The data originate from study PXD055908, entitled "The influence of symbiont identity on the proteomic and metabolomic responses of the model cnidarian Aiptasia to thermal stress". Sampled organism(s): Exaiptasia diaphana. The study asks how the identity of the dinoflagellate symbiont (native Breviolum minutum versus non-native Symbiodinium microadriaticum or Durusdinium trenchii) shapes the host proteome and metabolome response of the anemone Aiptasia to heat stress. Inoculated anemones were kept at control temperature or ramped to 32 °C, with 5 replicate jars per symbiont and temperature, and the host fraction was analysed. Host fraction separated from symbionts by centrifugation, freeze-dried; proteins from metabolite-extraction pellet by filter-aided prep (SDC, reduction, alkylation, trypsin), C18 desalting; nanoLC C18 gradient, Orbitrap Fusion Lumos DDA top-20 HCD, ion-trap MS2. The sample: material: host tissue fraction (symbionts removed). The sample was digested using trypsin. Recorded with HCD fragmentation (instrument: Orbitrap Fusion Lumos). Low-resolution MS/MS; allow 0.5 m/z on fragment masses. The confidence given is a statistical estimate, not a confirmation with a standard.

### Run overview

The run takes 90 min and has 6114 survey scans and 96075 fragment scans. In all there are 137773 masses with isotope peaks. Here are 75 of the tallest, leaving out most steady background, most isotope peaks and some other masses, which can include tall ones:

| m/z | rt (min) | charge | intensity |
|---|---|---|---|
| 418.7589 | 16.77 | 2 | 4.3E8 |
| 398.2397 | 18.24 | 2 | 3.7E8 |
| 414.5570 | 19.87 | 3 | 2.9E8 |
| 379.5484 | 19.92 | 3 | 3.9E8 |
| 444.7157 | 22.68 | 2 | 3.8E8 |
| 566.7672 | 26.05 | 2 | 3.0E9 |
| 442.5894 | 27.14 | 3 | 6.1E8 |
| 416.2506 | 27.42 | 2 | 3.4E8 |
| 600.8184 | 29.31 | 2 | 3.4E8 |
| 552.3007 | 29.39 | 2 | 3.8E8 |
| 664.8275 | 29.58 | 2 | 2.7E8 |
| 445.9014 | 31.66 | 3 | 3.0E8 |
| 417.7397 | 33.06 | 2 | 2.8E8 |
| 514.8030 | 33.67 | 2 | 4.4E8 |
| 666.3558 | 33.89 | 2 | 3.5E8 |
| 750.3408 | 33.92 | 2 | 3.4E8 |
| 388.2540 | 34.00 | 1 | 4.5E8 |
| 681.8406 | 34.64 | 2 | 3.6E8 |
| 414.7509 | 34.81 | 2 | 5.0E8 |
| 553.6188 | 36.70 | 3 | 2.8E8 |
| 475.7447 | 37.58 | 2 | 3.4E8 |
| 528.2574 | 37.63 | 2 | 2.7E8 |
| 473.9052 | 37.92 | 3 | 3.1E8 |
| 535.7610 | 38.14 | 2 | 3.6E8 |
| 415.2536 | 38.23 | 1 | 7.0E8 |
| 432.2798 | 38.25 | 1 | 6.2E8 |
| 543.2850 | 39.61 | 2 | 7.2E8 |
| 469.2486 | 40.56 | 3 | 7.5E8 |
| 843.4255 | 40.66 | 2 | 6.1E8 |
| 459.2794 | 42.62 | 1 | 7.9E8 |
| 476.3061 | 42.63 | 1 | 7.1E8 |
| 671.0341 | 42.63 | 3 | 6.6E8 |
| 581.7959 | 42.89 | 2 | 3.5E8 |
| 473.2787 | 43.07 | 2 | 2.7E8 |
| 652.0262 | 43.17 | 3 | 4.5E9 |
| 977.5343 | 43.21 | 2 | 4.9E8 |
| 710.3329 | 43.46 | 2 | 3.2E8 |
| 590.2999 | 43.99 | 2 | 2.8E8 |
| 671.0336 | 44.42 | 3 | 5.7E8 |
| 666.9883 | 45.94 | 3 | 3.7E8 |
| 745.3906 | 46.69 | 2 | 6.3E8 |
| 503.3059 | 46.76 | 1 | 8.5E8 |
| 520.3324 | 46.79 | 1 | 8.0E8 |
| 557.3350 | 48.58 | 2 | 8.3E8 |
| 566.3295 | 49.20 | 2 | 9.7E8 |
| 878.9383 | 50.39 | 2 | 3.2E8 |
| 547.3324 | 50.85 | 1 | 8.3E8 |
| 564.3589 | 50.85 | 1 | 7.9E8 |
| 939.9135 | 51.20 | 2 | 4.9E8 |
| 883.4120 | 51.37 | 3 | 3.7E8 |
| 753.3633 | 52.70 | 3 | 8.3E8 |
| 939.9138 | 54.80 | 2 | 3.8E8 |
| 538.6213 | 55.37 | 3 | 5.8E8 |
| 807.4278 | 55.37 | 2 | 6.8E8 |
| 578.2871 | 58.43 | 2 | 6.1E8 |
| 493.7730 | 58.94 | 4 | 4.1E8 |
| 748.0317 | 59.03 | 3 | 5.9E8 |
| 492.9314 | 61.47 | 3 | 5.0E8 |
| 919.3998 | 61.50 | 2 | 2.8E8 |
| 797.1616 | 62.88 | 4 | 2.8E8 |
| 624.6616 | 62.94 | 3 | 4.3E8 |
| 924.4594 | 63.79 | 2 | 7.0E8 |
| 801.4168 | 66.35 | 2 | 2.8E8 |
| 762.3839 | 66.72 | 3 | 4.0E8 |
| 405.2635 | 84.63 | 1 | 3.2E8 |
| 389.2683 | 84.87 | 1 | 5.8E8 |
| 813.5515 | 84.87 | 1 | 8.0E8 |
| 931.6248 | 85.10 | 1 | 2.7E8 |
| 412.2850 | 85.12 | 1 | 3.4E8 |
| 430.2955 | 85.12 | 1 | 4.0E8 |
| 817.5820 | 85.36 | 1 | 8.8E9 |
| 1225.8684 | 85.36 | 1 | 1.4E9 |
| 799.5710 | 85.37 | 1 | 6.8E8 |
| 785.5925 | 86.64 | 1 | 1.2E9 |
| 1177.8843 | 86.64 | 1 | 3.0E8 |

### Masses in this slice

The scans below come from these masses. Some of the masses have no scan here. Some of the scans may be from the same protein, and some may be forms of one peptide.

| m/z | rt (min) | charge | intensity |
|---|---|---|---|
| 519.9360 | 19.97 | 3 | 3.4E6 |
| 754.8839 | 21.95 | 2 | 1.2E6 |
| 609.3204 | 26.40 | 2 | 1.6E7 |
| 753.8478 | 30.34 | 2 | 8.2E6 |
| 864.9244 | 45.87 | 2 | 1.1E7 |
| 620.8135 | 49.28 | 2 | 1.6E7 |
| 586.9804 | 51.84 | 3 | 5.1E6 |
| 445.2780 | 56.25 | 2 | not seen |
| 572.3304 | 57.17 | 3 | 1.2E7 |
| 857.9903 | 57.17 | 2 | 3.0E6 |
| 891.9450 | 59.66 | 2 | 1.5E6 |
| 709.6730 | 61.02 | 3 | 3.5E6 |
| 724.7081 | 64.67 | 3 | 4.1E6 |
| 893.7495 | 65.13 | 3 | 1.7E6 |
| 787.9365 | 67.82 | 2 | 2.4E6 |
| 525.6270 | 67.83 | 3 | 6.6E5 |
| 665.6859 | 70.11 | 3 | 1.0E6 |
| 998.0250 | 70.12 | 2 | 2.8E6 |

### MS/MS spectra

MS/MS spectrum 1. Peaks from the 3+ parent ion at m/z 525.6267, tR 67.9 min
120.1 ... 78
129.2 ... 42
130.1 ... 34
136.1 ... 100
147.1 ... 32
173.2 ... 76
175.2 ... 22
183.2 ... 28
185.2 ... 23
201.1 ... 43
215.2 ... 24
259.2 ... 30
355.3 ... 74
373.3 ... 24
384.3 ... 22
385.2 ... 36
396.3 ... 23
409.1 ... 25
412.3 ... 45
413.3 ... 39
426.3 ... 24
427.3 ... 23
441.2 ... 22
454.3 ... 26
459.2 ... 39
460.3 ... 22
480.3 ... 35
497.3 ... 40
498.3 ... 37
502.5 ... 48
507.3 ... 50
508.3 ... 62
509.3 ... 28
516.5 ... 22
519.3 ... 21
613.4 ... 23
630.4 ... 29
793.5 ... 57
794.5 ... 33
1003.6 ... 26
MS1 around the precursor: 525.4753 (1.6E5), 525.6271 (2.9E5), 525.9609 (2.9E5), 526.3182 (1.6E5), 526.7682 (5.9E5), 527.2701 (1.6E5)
Fragment annotation: 129.2 = y1-H2O; 136.1 = immonium Y; 147.1 = y1; 173.2 = a2; 183.2 = b2-H2O; 201.1 = b2; 355.3 = y3-H2O; 373.3 = y3; 441.2 = b4-H2O; 459.2 = b4; 502.5 = y8^2 or y4; 613.4 = y5-NH3; 630.4 = y5; 793.5 = y6; 794.5 = y6+i; 1003.6 = y8
Candidate: SLEEIPLYQELLK (confidence 99%)
Source protein: PCI domain-containing protein (A0A913Y9K8)

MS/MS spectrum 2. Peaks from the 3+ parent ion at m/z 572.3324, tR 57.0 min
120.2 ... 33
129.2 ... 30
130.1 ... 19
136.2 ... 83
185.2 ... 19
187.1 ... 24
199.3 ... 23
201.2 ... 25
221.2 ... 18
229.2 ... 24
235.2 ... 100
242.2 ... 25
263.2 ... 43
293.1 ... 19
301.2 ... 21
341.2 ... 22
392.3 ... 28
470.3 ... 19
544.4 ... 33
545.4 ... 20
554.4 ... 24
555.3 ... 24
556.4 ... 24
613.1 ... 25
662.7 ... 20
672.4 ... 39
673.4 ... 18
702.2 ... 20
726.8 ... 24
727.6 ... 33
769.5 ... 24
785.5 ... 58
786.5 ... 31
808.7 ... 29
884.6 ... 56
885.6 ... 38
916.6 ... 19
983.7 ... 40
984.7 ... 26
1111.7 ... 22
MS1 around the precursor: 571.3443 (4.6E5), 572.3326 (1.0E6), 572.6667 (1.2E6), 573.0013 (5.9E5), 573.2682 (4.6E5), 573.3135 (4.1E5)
Fragment annotation: 129.2 = y1-H2O; 136.2 = immonium Y; 187.1 = y2-NH3; 229.2 = y4^2; 235.2 = a2; 263.2 = b2; 301.2 = y3; 392.3 = b3; 544.4 = y5; 613.1 = y11^2; 662.7 = y12^2; 672.4 = y6; 673.4 = y6+i; 726.8 = y13^2; 785.5 = y7; 786.5 = y7+i; 808.7 = y14^2; 884.6 = y8; 885.6 = y8+i; 983.7 = y9; 984.7 = y9+i; 1111.7 = y10
Candidate: VYEVLQVVLQSRPGK (confidence 99%)
Source protein: 15-oxoprostaglandin 13-reductase (A0A913WW40)

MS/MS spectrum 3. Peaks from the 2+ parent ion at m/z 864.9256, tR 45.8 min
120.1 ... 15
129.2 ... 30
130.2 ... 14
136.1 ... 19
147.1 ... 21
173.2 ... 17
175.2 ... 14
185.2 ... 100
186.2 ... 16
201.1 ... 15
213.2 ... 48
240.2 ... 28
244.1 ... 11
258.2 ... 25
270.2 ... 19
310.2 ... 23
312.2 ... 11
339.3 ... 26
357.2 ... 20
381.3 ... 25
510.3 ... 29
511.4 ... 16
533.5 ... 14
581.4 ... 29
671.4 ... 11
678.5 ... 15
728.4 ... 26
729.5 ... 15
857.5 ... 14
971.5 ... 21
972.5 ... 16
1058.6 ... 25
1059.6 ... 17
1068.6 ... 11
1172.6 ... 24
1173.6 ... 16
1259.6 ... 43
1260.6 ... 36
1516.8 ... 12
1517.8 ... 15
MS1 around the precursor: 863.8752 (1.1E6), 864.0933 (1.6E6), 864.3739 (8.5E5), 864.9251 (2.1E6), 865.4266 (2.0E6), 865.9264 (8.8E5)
Fragment annotation: 120.1 = immonium F; 129.2 = y1-H2O; 136.1 = immonium Y; 147.1 = y1; 185.2 = a2; 213.2 = b2; 270.2 = b3; 310.2 = y2; 339.3 = b4-H2O; 357.2 = b4; 381.3 = y3; 510.3 = y4; 581.4 = y5; 671.4 = b7; 728.4 = y6; 729.5 = y6+i; 857.5 = y7; 971.5 = y8; 972.5 = y8+i; 1058.6 = y9; 1059.6 = y9+i; 1172.6 = y10; 1173.6 = y10+i; 1259.6 = y11; 1260.6 = y11+i; 1516.8 = y14
Candidate: VIGSLSNSNEFAEAYK (confidence 99%)
Source protein: Endothelin-converting enzyme 1 (A0A913Y2U5)

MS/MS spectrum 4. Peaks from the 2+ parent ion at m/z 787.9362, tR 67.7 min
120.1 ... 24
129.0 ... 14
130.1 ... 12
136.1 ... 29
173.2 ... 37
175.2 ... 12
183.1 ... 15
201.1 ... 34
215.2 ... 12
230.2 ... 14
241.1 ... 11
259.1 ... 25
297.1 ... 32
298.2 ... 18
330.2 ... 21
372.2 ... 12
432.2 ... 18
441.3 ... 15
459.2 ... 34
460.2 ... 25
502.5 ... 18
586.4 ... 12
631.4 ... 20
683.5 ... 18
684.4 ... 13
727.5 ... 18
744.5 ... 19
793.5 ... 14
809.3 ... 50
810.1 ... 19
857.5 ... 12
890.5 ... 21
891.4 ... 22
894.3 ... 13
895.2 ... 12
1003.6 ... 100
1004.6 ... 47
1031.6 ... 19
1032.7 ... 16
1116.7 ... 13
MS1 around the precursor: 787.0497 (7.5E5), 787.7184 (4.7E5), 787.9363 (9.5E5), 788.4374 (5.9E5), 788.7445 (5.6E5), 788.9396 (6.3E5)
Same neutral mass as scan 1, at another charge and at about the same time. Recurring here: that scan's b2, b4, y6 and y8.
Fragment annotation: 129.0 = y1-H2O; 136.1 = immonium Y; 173.2 = a2; 183.1 = b2-H2O; 201.1 = b2; 330.2 = b3; 441.3 = b4-H2O; 459.2 = b4; 502.5 = y4 or y8^2; 744.5 = y12^2; 793.5 = y6; 1003.6 = y8; 1004.6 = y8+i; 1116.7 = y9
Candidate: SLEEIPLYQELLK (confidence 99%)
Source protein: PCI domain-containing protein (A0A913Y9K8)

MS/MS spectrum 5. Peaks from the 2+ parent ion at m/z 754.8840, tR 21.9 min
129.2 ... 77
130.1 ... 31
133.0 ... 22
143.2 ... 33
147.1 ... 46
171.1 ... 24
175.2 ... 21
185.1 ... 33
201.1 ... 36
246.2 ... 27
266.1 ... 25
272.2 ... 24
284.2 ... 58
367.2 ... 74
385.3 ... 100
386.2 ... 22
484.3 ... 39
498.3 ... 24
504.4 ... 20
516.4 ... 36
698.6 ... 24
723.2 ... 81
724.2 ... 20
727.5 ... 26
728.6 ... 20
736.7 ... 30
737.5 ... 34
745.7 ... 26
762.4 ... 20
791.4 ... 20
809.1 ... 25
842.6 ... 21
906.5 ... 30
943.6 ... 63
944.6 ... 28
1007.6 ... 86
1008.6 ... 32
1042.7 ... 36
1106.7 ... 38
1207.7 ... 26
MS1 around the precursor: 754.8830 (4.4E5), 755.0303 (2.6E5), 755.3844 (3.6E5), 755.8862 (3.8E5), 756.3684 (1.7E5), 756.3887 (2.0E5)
Fragment annotation: 129.2 = y1-H2O; 147.1 = y1; 201.1 = b2; 246.2 = y2; 284.2 = b3-H2O; 385.3 = b4-H2O; 386.2 = b4-H2O+i; 484.3 = b5-H2O; 498.3 = y5-H2O; 504.4 = y9^2; 516.4 = y5; 698.6 = y13^2; 745.7 = precursor-H2O^2; 791.4 = y7; 906.5 = y8; 1007.6 = y9; 1008.6 = y9+i; 1106.7 = y10; 1207.7 = y11
Candidate: [Acetyl]-ASTTVTDM[Oxidation]KGNVVK (confidence 99%)
Source protein: PCI domain-containing protein (A0A913Y9K8)

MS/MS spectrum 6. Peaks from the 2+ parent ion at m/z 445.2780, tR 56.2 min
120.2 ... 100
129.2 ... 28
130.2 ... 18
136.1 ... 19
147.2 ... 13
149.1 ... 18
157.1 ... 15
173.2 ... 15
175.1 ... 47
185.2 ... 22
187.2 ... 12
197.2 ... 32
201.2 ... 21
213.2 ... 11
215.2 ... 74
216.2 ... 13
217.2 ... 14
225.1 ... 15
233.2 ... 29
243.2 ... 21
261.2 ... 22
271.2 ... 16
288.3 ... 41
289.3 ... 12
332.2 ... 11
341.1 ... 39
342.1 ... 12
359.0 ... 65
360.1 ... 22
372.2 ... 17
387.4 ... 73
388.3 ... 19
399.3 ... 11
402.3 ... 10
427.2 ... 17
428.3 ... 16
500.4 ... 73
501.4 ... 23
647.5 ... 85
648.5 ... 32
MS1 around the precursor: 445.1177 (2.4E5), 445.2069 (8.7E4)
Fragment annotation: 120.2 = immonium F; 157.1 = y1-H2O; 175.1 = y1; 215.2 = a2; 225.1 = b2-H2O; 243.2 = b2; 271.2 = y2-NH3; 288.3 = y2; 372.2 = b3-H2O; 387.4 = y3; 388.3 = y3+i; 500.4 = y4; 501.4 = y4+i; 647.5 = y5; 648.5 = y5+i
Candidate: ELFLVLR (confidence 95%)
Source protein: a variant or close relative of 15-oxoprostaglandin 13-reductase (A0A913WW40)

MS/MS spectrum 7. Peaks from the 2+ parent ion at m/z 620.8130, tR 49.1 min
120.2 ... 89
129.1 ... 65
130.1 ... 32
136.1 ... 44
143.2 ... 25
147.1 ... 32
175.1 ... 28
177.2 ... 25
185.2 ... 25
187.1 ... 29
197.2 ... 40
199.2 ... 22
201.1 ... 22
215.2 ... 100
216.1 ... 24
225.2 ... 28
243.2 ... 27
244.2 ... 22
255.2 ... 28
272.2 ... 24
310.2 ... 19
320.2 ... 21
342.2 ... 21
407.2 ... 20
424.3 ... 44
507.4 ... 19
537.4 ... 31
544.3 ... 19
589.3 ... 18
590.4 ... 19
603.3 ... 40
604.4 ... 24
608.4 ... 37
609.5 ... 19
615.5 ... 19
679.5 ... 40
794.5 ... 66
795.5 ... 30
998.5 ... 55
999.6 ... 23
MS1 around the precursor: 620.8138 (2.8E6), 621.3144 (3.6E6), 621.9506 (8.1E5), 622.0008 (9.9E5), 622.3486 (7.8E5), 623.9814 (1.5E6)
Fragment annotation: 120.2 = immonium F; 129.1 = y1-H2O; 136.1 = immonium Y; 147.1 = y1; 215.2 = a2; 225.2 = b2-H2O; 243.2 = b2; 272.2 = a3; 310.2 = y2; 407.2 = y3-NH3; 424.3 = y3; 537.4 = y4; 544.3 = b5-H2O; 590.4 = y5-H2O; 608.4 = y5; 609.5 = y5+i; 679.5 = y6; 794.5 = y7; 795.5 = y7+i; 998.5 = y9; 999.6 = y9+i
Candidate: ELGFDAAINYK (confidence 99%)
Source protein: 15-oxoprostaglandin 13-reductase (A0A913WW40)

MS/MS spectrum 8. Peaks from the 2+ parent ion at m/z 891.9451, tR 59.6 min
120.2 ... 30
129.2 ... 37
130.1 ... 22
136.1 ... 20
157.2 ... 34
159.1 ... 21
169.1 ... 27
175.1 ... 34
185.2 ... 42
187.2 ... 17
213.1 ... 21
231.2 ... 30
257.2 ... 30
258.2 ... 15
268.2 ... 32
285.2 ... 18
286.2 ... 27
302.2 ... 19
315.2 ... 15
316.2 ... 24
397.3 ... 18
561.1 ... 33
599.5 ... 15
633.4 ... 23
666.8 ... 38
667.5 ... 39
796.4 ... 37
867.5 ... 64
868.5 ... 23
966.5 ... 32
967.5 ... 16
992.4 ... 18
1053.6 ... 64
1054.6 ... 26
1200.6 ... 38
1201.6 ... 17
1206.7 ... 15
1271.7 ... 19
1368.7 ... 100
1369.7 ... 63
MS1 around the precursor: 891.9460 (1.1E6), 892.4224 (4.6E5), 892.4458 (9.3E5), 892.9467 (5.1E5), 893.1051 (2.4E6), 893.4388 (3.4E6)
Fragment annotation: 120.2 = immonium F; 136.1 = immonium Y; 157.2 = a2 or y1-H2O; 175.1 = y1; 185.2 = b2; 268.2 = b3-H2O; 286.2 = b3; 397.3 = b4-H2O; 633.4 = y5; 796.4 = y6; 867.5 = y7; 868.5 = y7+i; 966.5 = y8; 967.5 = y8+i; 1053.6 = y9; 1054.6 = y9+i; 1200.6 = y10; 1201.6 = y10+i; 1271.7 = y11; 1368.7 = y12; 1369.7 = y12+i
Candidate: AITEPAFSVAYANLC[Carbamidomethyl]R (confidence 99%)
Source protein: MIF4G domain-containing protein (A0A913XH58)

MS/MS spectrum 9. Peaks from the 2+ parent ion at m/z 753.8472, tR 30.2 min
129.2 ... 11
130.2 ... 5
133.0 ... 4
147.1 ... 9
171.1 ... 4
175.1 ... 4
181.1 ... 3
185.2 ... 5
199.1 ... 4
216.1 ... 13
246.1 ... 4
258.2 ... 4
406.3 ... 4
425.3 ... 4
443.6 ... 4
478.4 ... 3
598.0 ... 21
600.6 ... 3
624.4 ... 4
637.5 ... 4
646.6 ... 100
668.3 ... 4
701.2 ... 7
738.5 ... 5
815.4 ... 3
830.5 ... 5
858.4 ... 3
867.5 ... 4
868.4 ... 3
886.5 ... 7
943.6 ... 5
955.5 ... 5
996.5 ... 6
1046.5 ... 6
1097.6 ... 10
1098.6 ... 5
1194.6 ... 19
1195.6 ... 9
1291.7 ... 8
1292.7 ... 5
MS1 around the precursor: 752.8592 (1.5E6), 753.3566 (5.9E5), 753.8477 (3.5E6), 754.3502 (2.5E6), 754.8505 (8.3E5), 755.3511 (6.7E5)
Fragment annotation: 129.2 = y1-H2O; 147.1 = y1; 199.1 = b2-NH3; 216.1 = b2; 246.1 = y2; 406.3 = y3; 425.3 = y7-H2O^2; 598.0 = y10^2; 624.4 = y5; 637.5 = y11-H2O^2; 646.6 = y11^2; 738.5 = y6; 867.5 = y7; 996.5 = y8; 1097.6 = y9; 1098.6 = y9+i; 1194.6 = y10; 1195.6 = y10+i; 1291.7 = y11; 1292.7 = y11+i
Candidate: TNPPTEENFAC[Carbamidomethyl]VK (confidence 99%)
Source protein: 15-oxoprostaglandin 13-reductase (A0A913WW40)

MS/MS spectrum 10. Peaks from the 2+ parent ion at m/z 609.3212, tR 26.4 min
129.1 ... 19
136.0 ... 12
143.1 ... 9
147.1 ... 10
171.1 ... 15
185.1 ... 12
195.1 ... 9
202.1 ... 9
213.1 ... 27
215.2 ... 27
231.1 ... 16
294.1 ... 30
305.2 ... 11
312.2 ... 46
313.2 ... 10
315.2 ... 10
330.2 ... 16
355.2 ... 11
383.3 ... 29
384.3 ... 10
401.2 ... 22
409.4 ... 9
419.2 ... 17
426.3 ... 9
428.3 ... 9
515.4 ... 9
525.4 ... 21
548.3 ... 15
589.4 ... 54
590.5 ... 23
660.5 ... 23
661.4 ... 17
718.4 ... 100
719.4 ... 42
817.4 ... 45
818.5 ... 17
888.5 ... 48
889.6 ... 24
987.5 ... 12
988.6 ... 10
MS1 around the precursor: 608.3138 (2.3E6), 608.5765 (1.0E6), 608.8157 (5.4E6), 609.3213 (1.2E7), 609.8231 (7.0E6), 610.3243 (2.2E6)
Fragment annotation: 129.1 = y1-H2O; 147.1 = y1; 213.1 = b2-H2O; 231.1 = b2; 305.2 = y3; 312.2 = b3-H2O; 330.2 = b3; 383.3 = b4-H2O; 384.3 = b4-H2O+i; 401.2 = b4; 409.4 = y8^2; 419.2 = y4; 548.3 = y5; 718.4 = y7; 719.4 = y7+i; 817.4 = y8; 818.5 = y8+i; 888.5 = y9; 889.6 = y9+i; 987.5 = y10
Candidate: ETVAVGLENTGK (confidence 99%)
Source protein: 15-oxoprostaglandin 13-reductase (A0A913WW40)

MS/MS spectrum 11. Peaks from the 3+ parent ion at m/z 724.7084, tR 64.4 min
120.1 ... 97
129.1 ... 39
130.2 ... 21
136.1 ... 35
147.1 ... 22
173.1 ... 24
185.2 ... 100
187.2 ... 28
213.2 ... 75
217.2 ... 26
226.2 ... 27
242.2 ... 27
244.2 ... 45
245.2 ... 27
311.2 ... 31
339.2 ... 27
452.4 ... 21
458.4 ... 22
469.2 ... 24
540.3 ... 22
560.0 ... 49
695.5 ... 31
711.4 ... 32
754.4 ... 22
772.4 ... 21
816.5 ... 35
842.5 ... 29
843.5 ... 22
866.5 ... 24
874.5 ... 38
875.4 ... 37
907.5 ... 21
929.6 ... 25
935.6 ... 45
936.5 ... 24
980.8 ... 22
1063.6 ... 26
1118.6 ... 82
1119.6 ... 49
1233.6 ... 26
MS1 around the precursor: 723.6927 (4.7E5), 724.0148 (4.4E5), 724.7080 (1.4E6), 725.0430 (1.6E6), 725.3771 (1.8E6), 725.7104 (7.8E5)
Fragment annotation: 120.1 = immonium F; 129.1 = y1-H2O; 136.1 = immonium Y; 147.1 = y1; 185.2 = a2; 213.2 = b2; 226.2 = y2-H2O; 244.2 = y2; 560.0 = y9^2; 711.4 = y6; 874.5 = y7; 980.8 = y17^2; 1118.6 = y9; 1119.6 = y9+i; 1233.6 = y10
Candidate: IVFPAGILQDPFYDQSHPK (confidence 90%)
Source protein: Endothelin-converting enzyme 1 (A0A913Y2U5)

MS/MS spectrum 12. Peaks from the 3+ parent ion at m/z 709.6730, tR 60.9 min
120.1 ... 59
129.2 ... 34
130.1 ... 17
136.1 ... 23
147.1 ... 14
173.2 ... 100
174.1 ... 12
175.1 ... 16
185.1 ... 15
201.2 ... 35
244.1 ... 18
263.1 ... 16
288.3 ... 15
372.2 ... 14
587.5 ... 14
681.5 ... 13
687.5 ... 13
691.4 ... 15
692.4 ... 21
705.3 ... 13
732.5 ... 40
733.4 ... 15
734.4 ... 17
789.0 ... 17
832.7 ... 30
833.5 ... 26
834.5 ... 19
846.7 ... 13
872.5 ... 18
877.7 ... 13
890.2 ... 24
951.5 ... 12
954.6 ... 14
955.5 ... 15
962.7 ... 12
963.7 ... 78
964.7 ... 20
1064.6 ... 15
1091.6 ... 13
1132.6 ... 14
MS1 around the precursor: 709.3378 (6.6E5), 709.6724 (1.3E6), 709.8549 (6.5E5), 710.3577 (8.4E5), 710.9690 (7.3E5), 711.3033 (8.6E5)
Fragment annotation: 120.1 = immonium F; 173.2 = a2; 175.1 = y1; 201.2 = b2; 288.3 = y2; 732.5 = y12^2 or y5; 789.0 = y13^2; 832.7 = y14^2; 833.5 = y6; 846.7 = b15-H2O^2; 890.2 = y15^2; 954.6 = y16-H2O^2; 963.7 = y16^2; 1132.6 = y9
Candidate: TVFDSITDDGNKTWEELR selected as M+1 (confidence 99%)
Source protein: PCI domain-containing protein (A0A913Y9K8)

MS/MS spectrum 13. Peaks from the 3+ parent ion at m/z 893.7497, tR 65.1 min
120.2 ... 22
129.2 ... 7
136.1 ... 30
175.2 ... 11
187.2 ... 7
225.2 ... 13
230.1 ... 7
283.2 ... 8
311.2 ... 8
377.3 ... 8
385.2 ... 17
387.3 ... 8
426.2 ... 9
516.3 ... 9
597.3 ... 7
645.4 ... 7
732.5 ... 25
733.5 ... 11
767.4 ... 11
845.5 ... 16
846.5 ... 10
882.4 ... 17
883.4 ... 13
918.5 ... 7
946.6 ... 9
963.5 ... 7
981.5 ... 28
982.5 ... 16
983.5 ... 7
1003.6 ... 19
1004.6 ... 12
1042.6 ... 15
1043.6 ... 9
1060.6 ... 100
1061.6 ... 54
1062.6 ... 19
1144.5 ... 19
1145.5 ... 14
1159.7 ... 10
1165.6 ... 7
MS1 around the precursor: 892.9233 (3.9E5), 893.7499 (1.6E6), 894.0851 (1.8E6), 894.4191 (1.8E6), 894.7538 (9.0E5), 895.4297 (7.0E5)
Fragment annotation: 120.2 = immonium F; 136.1 = immonium Y; 175.2 = y1; 225.2 = b2; 385.2 = b3; 387.3 = y3; 516.3 = y4; 597.3 = b5; 645.4 = y5; 732.5 = y6; 733.5 = y6+i; 767.4 = b7; 845.5 = y7; 846.5 = y7+i; 882.4 = b8; 946.6 = y8; 963.5 = b9-H2O; 981.5 = b9; 982.5 = b9+i; 1003.6 = y9; 1004.6 = y9+i; 1060.6 = y10; 1061.6 = y10+i; 1144.5 = b10; 1145.5 = b10+i; 1159.7 = y11
Candidate: SHC[Carbamidomethyl]PDGIDVYFDNVGGTISEEVIR (confidence 99%)
Source protein: a variant or close relative of 15-oxoprostaglandin 13-reductase (A0A913WW40)

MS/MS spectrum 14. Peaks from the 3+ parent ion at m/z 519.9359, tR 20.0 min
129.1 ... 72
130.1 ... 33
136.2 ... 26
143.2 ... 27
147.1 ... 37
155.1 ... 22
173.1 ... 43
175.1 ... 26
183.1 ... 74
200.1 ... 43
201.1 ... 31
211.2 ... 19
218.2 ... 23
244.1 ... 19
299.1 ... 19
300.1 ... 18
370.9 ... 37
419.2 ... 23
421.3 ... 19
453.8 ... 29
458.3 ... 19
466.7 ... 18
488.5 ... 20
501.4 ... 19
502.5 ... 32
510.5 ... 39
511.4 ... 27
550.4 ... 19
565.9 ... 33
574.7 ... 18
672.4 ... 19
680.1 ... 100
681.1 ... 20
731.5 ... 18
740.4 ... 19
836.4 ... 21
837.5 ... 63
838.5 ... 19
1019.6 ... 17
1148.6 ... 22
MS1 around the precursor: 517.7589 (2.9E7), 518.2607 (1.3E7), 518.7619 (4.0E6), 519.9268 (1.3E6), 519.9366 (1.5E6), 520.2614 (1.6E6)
Fragment annotation: 129.1 = y1-H2O; 147.1 = y1; 183.1 = b2-NH3; 200.1 = b2; 218.2 = y2; 299.1 = y3-H2O; 421.3 = y8-H2O^2 or y11^3; 453.8 = y12^3; 501.4 = y9-H2O^2; 510.5 = y9^2; 565.9 = y10-H2O^2; 574.7 = y10^2; 680.1 = y12^2; 731.5 = y7; 1019.6 = y9; 1148.6 = y10
Candidate: AQPIEC[Carbamidomethyl]KDGEIVAK (confidence 90%)
Source protein: 15-oxoprostaglandin 13-reductase (A0A913WW40)

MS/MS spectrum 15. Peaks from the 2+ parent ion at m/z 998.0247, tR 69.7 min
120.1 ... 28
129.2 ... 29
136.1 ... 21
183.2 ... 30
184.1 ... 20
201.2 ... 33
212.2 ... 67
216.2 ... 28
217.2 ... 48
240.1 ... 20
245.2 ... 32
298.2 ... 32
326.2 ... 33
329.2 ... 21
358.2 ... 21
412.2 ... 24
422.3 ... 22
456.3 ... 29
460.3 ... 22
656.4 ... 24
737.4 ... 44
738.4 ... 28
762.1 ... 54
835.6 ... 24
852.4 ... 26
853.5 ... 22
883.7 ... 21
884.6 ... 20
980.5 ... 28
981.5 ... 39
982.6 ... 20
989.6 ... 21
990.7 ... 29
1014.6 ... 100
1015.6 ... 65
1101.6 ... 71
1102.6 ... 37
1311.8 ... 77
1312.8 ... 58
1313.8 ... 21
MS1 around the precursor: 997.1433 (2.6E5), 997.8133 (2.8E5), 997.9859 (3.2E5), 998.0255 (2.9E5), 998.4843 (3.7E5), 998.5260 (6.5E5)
Fragment annotation: 120.1 = immonium F; 129.2 = y1-H2O; 201.2 = a2; 298.2 = a3; 326.2 = b3; 656.4 = a6 or y12^2; 762.1 = y14^2; 835.6 = y15^2; 981.5 = b9; 982.6 = b9+i; 1014.6 = y9; 1015.6 = y9+i; 1101.6 = y10; 1102.6 = y10+i; 1311.8 = y12; 1312.8 = y12+i
Candidate: DIPFPNPLSPEVQEIATK (confidence 90%)
Source protein: 15-oxoprostaglandin 13-reductase (A0A913WW40)

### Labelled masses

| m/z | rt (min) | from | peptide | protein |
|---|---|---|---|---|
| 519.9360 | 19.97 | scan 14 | AQPIEC[Carbamidomethyl]KDGEIVAK | 15-oxoprostaglandin 13-reductase (A0A913WW40) |
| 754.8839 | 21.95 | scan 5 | [Acetyl]-ASTTVTDM[Oxidation]KGNVVK | PCI domain-containing protein (A0A913Y9K8) |
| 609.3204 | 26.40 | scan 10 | ETVAVGLENTGK | 15-oxoprostaglandin 13-reductase (A0A913WW40) |
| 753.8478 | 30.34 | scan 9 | TNPPTEENFAC[Carbamidomethyl]VK | 15-oxoprostaglandin 13-reductase (A0A913WW40) |
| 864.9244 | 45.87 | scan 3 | VIGSLSNSNEFAEAYK | Endothelin-converting enzyme 1 (A0A913Y2U5) |
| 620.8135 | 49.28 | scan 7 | ELGFDAAINYK | 15-oxoprostaglandin 13-reductase (A0A913WW40) |
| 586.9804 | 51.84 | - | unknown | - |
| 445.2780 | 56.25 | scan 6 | ELFLVLR | a variant or close relative of 15-oxoprostaglandin 13-reductase (A0A913WW40) |
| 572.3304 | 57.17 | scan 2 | VYEVLQVVLQSRPGK | 15-oxoprostaglandin 13-reductase (A0A913WW40) |
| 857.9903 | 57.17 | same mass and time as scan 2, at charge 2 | VYEVLQVVLQSRPGK | 15-oxoprostaglandin 13-reductase (A0A913WW40) |
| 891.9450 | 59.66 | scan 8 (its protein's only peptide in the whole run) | AITEPAFSVAYANLC[Carbamidomethyl]R | MIF4G domain-containing protein (A0A913XH58) (rests on one peptide) |
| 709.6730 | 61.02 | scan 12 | TVFDSITDDGNKTWEELR selected as M+1 | PCI domain-containing protein (A0A913Y9K8) |
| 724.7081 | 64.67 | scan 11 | IVFPAGILQDPFYDQSHPK | Endothelin-converting enzyme 1 (A0A913Y2U5) |
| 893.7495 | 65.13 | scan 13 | SHC[Carbamidomethyl]PDGIDVYFDNVGGTISEEVIR | a variant or close relative of 15-oxoprostaglandin 13-reductase (A0A913WW40) |
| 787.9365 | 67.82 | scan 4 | SLEEIPLYQELLK | PCI domain-containing protein (A0A913Y9K8) |
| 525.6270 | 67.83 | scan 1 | SLEEIPLYQELLK | PCI domain-containing protein (A0A913Y9K8) |
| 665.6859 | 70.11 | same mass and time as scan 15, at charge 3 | DIPFPNPLSPEVQEIATK | 15-oxoprostaglandin 13-reductase (A0A913WW40) |
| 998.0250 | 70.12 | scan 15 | DIPFPNPLSPEVQEIATK | 15-oxoprostaglandin 13-reductase (A0A913WW40) |

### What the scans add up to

- Scans 1, 4, 5 and 12: 3 peptides of PCI domain-containing protein (A0A913Y9K8). These scans cover residues 2-15, 295-307 and 335-352 of its 455 residues.
- Scans 2, 6, 7, 9, 10, 13, 14 and 15: 8 peptides of 15-oxoprostaglandin 13-reductase (A0A913WW40) or of its close relatives.
- Scans 3 and 11: 2 peptides of Endothelin-converting enzyme 1 (A0A913Y2U5). These scans cover residues 574-592 and 737-752 of its 768 residues.